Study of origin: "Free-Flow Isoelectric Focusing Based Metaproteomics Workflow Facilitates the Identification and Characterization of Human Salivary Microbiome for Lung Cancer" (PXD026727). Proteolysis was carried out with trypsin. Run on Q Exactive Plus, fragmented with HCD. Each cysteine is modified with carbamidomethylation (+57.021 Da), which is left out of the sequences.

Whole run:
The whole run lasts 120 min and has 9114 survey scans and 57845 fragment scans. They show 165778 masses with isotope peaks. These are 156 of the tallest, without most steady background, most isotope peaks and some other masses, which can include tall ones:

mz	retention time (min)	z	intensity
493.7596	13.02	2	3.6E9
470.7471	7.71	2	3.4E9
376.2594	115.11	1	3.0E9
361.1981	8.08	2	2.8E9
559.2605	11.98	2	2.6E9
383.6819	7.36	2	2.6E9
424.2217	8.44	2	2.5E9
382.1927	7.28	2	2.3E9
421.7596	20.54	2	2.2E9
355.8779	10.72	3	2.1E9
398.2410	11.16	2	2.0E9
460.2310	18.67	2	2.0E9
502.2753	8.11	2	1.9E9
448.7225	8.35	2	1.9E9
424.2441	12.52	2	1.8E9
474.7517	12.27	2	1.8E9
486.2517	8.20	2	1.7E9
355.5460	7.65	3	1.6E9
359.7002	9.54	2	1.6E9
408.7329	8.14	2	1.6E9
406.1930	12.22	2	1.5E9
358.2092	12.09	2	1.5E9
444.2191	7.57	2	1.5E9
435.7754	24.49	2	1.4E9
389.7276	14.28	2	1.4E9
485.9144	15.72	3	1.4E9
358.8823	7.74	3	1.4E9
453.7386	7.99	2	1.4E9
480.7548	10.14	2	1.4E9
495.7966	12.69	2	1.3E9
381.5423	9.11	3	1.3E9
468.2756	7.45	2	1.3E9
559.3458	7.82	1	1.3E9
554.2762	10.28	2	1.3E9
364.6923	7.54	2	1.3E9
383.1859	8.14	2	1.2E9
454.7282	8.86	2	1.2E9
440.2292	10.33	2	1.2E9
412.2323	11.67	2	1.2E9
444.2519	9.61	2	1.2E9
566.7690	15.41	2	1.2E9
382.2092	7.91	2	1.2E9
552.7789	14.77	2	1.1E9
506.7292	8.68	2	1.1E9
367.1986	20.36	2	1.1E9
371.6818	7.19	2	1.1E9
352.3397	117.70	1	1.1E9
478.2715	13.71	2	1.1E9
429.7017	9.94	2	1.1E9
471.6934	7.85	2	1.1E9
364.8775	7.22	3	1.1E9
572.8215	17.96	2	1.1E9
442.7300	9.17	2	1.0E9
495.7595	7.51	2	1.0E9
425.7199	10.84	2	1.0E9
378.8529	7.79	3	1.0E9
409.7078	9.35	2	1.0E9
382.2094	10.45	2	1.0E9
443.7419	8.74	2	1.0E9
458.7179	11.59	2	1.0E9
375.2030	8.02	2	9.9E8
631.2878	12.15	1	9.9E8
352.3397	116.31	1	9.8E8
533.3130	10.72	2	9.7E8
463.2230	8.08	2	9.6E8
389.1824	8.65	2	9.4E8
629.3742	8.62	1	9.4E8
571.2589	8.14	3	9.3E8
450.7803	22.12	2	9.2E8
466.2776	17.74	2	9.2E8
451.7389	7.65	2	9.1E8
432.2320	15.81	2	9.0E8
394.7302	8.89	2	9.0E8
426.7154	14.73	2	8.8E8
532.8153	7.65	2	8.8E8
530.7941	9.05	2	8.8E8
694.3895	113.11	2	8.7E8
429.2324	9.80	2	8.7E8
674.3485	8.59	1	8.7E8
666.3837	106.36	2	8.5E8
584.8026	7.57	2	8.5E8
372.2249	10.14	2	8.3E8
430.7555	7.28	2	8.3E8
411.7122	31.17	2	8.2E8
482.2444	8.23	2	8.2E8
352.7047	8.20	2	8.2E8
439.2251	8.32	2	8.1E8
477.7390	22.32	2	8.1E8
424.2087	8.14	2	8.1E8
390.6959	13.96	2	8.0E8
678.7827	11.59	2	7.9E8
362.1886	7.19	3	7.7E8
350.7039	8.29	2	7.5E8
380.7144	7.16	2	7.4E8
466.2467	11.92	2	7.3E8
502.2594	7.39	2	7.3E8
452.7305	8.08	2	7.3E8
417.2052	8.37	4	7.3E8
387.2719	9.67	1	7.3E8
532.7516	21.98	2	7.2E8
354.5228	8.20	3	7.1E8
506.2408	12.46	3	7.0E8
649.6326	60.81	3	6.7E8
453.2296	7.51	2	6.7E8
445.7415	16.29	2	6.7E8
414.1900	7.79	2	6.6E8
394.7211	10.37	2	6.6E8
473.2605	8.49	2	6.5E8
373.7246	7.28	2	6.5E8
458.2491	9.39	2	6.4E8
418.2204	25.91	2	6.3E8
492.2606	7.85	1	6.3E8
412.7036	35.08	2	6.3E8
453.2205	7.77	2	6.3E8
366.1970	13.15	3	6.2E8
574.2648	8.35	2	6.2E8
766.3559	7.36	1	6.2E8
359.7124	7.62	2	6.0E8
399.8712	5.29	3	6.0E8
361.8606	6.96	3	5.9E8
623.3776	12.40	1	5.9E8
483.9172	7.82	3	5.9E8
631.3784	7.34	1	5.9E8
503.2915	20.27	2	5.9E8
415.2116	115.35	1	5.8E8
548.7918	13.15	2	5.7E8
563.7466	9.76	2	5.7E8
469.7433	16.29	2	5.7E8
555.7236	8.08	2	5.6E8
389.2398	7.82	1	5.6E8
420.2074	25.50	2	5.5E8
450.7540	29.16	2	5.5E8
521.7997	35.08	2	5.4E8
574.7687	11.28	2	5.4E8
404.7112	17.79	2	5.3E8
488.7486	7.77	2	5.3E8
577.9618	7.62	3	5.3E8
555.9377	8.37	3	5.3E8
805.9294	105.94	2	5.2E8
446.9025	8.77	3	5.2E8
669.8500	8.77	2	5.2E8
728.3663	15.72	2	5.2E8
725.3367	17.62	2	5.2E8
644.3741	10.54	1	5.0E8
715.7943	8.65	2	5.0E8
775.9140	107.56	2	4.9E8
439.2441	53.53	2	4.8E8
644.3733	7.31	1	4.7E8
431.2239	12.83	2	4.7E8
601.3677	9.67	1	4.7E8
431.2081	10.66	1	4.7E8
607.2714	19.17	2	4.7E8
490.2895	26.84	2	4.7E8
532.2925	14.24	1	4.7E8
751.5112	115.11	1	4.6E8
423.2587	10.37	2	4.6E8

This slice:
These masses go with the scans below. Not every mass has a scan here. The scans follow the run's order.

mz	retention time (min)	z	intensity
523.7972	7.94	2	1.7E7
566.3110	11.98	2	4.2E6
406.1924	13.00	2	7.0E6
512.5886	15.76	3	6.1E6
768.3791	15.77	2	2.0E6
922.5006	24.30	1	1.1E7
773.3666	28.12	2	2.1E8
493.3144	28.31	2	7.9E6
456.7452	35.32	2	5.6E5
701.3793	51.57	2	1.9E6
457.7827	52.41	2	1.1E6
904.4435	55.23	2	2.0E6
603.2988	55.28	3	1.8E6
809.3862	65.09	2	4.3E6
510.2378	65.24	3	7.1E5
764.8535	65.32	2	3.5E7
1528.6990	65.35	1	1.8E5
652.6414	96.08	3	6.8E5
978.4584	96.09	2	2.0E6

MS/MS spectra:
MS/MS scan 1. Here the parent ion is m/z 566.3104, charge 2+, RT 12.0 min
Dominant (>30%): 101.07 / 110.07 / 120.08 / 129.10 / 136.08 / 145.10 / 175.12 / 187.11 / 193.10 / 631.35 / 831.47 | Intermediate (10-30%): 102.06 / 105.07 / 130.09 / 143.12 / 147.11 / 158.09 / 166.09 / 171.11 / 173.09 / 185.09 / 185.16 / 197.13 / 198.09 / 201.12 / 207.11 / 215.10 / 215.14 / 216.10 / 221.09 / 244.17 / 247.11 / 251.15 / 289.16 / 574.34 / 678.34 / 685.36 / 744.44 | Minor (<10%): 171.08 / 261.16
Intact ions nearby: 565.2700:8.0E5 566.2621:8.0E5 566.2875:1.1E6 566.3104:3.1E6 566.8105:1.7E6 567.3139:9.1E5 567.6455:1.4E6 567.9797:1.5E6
Fragment annotation:
imm. Q	101.07
a2+	145.10
y1-NH3+	158.09
b2+	173.09
y1+	175.12
GGT-H2O internal	198.09
GGT internal	216.10
y6+	574.34
y7+	631.35
y8+	744.44
y9+	831.47
Candidate: TAQSLGGTGALR
Estimated probability: 99%

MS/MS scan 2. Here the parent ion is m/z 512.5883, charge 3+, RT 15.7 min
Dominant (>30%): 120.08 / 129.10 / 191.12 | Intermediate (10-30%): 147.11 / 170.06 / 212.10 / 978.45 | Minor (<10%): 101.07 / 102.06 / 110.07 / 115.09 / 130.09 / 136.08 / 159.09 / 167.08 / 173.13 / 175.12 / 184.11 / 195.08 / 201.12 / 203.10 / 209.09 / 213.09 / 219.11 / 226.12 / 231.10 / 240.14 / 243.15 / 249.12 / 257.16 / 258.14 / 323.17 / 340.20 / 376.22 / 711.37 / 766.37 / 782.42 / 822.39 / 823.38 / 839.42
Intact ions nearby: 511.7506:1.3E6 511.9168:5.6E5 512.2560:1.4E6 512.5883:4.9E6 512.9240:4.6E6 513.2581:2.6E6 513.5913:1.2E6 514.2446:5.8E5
Fragment annotation:
imm. Q	101.07
imm. E	102.06
imm. F	120.08
y1-H2O+	129.10
y1-NH3+	130.09
y1+	147.11
PN-CO internal	184.11
a2+	191.12
PN internal	212.10
PD internal	213.09
b2+	219.11
NK internal	243.15
FT internal	249.12
y2-H2O+	257.16
y2-NH3+	258.14
PNK internal	340.20
y3+	376.22
y6+	766.37
y8+	978.45
Candidate: AFPNKPDENFTQK
Estimated probability: 90%

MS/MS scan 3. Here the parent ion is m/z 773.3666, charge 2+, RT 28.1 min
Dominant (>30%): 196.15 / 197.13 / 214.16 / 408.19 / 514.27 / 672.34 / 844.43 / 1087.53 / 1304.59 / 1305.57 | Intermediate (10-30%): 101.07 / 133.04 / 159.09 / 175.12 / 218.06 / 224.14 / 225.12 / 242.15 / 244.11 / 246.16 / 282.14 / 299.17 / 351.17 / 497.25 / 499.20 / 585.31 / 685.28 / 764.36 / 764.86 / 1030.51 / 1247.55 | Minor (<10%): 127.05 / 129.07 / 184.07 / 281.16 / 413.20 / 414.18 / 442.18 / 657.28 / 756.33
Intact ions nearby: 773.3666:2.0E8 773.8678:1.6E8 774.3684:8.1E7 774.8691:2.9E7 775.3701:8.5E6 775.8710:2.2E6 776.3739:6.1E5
Fragment annotation:
a1+	101.07
imm. C(cam)	133.04
imm. W	159.09
y1+	175.12
a2+	214.16
GC internal	218.06
b2-H2O+	224.14
b2-NH3+	225.12
b2+	242.15
GW internal	244.11
y2+	246.16
b3-H2O+	281.16
b3-NH3+	282.14
b3+	299.17
b4-NH3+	442.18
y5-NH3+	497.25
b5-NH3+	499.20
y5+	514.27
y6+	585.31
y7+	672.34
b6-NH3+	685.28
p-H2O++	764.36
p-H2O++ M+1	764.86
y9+	844.43
y10+	1030.51
y11+	1087.53
y12+	1247.55
y13+	1304.59
y13+ M+1	1305.57
Candidate: QLGCGWATSAPGNAR
Estimated probability: 99%

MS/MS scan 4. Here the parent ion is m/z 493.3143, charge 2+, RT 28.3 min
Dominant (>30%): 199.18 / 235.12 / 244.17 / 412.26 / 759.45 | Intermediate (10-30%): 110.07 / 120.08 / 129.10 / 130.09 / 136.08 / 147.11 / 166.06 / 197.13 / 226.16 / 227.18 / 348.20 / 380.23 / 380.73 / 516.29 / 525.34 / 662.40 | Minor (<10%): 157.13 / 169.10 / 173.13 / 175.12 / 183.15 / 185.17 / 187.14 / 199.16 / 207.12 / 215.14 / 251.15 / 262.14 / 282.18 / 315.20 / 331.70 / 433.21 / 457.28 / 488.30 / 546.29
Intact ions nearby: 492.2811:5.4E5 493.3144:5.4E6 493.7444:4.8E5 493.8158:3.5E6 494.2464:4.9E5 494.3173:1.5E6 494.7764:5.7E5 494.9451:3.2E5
Fragment annotation:
imm. H	110.07
y1-H2O+	129.10
y1-NH3+	130.09
y1+	147.11
PA internal	169.10
a2+	199.18
PH-CO internal	207.12
y2-H2O+	226.16
b2+	227.18
PH internal	235.12
y2+	244.17
HL internal	251.15
LPA internal	282.18
y3+	315.20
y6++	331.70
IPH internal	348.20
y7++	380.23
y4+	412.26
PHLPA internal	516.29
y5+	525.34
y6+	662.40
y7+	759.45
Candidate: IIPHLPAPK
Estimated probability: 99%

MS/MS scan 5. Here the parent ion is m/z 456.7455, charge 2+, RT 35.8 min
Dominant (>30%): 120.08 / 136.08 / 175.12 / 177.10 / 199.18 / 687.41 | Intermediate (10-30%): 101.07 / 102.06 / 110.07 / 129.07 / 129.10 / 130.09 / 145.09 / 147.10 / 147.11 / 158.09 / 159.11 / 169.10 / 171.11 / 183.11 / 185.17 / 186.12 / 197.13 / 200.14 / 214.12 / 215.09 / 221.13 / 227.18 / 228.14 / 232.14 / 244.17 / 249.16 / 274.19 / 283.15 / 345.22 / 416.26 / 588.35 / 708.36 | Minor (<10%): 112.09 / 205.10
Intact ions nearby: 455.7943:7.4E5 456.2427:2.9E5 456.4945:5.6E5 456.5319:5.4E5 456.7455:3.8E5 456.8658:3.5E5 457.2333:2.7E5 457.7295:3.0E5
Fragment annotation: nothing assigned
Candidate: not identified

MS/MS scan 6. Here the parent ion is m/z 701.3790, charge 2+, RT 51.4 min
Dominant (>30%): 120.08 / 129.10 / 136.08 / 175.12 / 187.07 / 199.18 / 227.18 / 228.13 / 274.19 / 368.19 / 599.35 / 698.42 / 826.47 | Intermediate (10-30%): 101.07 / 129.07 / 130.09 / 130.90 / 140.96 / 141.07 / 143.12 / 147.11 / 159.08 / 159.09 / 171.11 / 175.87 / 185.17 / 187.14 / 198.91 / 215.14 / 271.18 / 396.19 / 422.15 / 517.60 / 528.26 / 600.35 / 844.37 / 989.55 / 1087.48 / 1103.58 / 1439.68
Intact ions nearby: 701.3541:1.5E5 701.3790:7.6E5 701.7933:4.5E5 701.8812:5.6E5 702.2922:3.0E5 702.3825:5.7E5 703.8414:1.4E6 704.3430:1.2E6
Fragment annotation:
imm. Q	101.07
GA internal	129.07
imm. Y	136.08
a2+	143.12
b2+	171.11
y1+	175.12
b3+	228.13
y2+	274.19
b5-NH3+	396.19
y5+	599.35
y5+ M+1	600.35
y6+	698.42
y7+	826.47
y8+	989.55
y9+	1103.58
Candidate: IGGANYQVPVEVR
Estimated probability: 99%

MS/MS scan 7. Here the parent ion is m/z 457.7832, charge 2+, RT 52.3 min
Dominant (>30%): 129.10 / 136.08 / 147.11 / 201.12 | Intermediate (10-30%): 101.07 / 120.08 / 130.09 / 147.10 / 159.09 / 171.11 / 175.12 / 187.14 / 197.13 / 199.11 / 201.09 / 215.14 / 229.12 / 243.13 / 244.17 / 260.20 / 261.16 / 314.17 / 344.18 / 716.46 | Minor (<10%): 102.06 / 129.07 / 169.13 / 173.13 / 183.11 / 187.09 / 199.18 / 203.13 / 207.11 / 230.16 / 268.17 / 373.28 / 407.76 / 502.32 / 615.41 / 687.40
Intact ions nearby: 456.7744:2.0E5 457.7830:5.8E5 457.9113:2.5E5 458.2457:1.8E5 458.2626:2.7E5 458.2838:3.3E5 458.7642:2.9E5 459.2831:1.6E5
Fragment annotation:
imm. E	102.06
y1-H2O+	129.10
y1-NH3+	130.09
y1+	147.11
a2+	171.11
b2+	199.11
y2+	260.20
TLE internal	344.18
y3+	373.28
y4+	502.32
y5+	615.41
y6+	716.46
Candidate: TPTLEILK
Estimated probability: 99%

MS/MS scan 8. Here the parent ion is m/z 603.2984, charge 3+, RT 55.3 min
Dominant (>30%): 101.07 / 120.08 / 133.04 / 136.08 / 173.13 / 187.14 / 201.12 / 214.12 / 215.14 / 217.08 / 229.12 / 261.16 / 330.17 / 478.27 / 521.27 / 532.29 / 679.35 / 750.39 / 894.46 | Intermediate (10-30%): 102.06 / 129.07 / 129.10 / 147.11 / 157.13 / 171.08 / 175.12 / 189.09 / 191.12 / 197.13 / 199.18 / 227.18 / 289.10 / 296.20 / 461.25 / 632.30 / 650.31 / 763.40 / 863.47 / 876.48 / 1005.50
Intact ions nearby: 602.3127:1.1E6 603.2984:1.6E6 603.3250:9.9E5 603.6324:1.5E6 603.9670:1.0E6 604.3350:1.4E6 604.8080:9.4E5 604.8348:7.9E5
Fragment annotation:
imm. Q	101.07
imm. E	102.06
imm. F	120.08
imm. C(cam)	133.04
y1+	175.12
b2+	214.12
y4+	461.25
y5+	532.29
y6+	679.35
y7+	750.39
y8+	863.47
Candidate: VNVNTECQIAFANATR
Estimated probability: 90%
Likely interfering peptide: TDLLLEPYNK, charge 2, m/z 603.33; its peaks: y1+ 147.11, b2+ 217.08, y2+ 261.16, b3+ 330.17, y4+ 521.27, y5+ 650.31, y6+ 763.40, y7+ 876.48

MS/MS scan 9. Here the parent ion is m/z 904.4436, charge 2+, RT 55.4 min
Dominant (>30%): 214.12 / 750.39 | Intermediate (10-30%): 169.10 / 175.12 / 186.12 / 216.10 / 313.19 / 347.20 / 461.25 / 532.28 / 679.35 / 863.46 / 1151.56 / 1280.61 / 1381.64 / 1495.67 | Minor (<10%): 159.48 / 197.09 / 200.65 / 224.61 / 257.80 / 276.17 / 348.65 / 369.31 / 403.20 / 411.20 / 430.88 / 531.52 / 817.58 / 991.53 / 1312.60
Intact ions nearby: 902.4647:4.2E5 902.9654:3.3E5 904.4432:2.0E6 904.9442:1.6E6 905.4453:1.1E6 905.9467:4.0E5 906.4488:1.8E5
The same neutral mass as scan 8, in a different charge state and at about the same time. Recurring here: that scan's b2+, y1+, y4+, y5+, y6+, y7+ and y8+.
Fragment annotation:
y1+	175.12
a2+	186.12
b2-NH3+	197.09
b2+	214.12
NT internal	216.10
y2+	276.17
b3+	313.19
y3+	347.20
y4+	461.25
y5+	532.28
y6+	679.35
y7+	750.39
y8+	863.46
y9+	991.53
y10+	1151.56
y11+	1280.61
y12+	1381.64
y13+	1495.67
Candidate: VNVNTECQIAFANATR
Estimated probability: 99%

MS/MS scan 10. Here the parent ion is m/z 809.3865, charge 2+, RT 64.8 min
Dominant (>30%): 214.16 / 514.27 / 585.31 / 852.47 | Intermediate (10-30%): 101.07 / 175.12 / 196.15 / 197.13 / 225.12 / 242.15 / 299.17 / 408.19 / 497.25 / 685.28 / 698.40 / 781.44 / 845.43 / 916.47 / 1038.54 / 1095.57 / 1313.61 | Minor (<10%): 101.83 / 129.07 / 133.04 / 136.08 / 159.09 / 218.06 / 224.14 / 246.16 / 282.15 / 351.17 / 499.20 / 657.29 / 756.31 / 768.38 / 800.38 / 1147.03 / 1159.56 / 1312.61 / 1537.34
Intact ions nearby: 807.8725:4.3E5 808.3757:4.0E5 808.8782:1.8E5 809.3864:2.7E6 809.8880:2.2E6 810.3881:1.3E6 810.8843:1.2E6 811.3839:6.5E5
Fragment annotation:
a1+	101.07
imm. C(cam)	133.04
imm. W	159.09
y1+	175.12
a2+	214.16
GC internal	218.06
b2-H2O+	224.14
b2-NH3+	225.12
b2+	242.15
y2+	246.16
b3-NH3+	282.15
b3+	299.17
y5-NH3+	497.25
b5-NH3+	499.20
y5+	514.27
y6+	585.31
b6-NH3+	685.28
y7+	698.40
b7-NH3+	756.31
y8-CH4SO+	781.44
p-H2O++	800.38
y8+	845.43
y9-CH4SO+	852.47
y9+	916.47
y10-CH4SO+	1038.54
y11-CH4SO+	1095.57
y11+	1159.56
y13-CH4SO+	1312.61
y13-CH4SO+ M+1	1313.61
Candidate: QLGCGWAM[Oxidation]LAPGNAR
Estimated probability: 99%

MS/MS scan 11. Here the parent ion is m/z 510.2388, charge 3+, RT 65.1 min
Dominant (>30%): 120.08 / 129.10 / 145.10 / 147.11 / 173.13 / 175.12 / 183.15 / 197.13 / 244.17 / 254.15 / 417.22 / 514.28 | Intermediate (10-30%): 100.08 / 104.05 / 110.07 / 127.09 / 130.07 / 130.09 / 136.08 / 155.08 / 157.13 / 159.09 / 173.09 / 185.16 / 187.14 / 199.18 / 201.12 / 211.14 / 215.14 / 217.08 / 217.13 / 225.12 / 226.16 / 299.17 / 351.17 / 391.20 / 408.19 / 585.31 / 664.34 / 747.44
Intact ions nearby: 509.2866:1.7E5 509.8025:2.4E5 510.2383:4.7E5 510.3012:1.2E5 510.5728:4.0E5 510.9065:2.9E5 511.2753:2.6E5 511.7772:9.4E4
Against scan 3, this peptide measures about 17.02 Da lighter. Shared peaks include that scan's y1+, y5+ and y6+. Moved by the same mass: that scan's b2+ to 225.12.
Fragment annotation:
imm. W	159.09
y1+	175.12
a2+	197.13
b2+	225.12
a3+	254.15
y4+	417.22
y5+	514.28
y6+	585.31
Candidate: [Gln->pyro-Glu]-QLGCGWATSAPGNAR
Estimated probability: 90%

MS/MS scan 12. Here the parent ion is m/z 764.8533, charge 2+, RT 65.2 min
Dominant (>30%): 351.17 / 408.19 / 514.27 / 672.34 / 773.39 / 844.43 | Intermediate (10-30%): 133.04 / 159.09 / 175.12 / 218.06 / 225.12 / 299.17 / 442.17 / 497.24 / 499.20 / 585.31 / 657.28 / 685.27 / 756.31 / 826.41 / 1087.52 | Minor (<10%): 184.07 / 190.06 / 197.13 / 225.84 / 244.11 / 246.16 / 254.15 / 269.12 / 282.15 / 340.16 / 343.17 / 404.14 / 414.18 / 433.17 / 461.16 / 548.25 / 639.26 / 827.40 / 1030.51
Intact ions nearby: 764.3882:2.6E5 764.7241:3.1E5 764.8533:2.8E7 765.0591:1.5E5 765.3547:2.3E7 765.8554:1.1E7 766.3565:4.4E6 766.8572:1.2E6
The same neutral mass as scan 11, at another charge and at about the same time. Recurring here: that scan's b2+, y1+, y5+ and y6+.
Fragment annotation:
imm. C(cam)	133.04
imm. W	159.09
y1+	175.12
GC-CO internal	190.06
a2+	197.13
GC internal	218.06
b2+	225.12
GW internal	244.11
y2+	246.16
a3+	254.15
PGN internal	269.12
b3+	282.15
APGN internal	340.16
y3-NH3+	343.17
CGW internal	404.14
a4+	414.18
b4+	442.17
GCGW internal	461.16
y5-NH3+	497.24
b5+	499.20
y5+	514.27
y6+	585.31
a6+	657.28
y7+	672.34
b6+	685.27
b7+	756.31
y8+	773.39
y9-H2O+	826.41
y9-NH3+	827.40
y9+	844.43
y10+	1030.51
y11+	1087.52
Candidate: [Gln->pyro-Glu]-QLGCGWATSAPGNAR
Estimated probability: 99%

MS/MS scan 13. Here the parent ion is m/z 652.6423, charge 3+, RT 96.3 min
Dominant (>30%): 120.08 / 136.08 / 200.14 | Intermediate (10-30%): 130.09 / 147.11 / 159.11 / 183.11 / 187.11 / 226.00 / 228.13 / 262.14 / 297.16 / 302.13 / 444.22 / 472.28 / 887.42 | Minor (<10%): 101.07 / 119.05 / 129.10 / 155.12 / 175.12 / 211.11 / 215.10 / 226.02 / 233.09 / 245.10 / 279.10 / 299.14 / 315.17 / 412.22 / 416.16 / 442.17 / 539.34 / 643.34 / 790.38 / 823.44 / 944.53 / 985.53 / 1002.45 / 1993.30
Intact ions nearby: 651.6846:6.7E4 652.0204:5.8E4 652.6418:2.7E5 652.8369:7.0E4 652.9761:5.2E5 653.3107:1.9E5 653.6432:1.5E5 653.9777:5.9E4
Fragment annotation:
y1-H2O+	129.10
y1-NH3+	130.09
imm. Y	136.08
y1+	147.11
SV-CO internal	159.11
SV internal	187.11
a2+	200.14
b2-NH3+	211.11
VD internal	215.10
b2+	228.13
PM[Oxidation] internal	245.10
y2+	262.14
YD internal	279.10
b3-H2O+	297.16
SVD internal	302.13
b3+	315.17
y8-CH4SO++	412.22
PM[Oxidation]GN internal	416.16
y8++	444.22
y4+	472.28
y6+	643.34
y7+	790.38
y8-CH4SO+	823.44
y8+	887.42
y9+	1002.45
Candidate: NLSVDVYYDPM[Oxidation]GNPLDK
Estimated probability: 99%

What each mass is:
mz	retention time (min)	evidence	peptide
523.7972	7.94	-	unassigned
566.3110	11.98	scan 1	TAQSLGGTGALR
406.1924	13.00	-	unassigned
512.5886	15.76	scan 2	AFPNKPDENFTQK
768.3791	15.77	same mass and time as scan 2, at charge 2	AFPNKPDENFTQK
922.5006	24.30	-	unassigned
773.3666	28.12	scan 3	QLGCGWATSAPGNAR
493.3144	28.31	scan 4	IIPHLPAPK
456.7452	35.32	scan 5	unassigned
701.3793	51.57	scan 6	IGGANYQVPVEVR
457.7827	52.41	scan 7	TPTLEILK
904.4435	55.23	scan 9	VNVNTECQIAFANATR
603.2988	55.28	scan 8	VNVNTECQIAFANATR
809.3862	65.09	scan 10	QLGCGWAM[Oxidation]LAPGNAR
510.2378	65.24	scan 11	[Gln->pyro-Glu]-QLGCGWATSAPGNAR
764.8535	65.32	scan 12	[Gln->pyro-Glu]-QLGCGWATSAPGNAR
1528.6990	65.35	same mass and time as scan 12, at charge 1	[Gln->pyro-Glu]-QLGCGWATSAPGNAR
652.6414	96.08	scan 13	NLSVDVYYDPM[Oxidation]GNPLDK
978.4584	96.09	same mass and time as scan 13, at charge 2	NLSVDVYYDPM[Oxidation]GNPLDK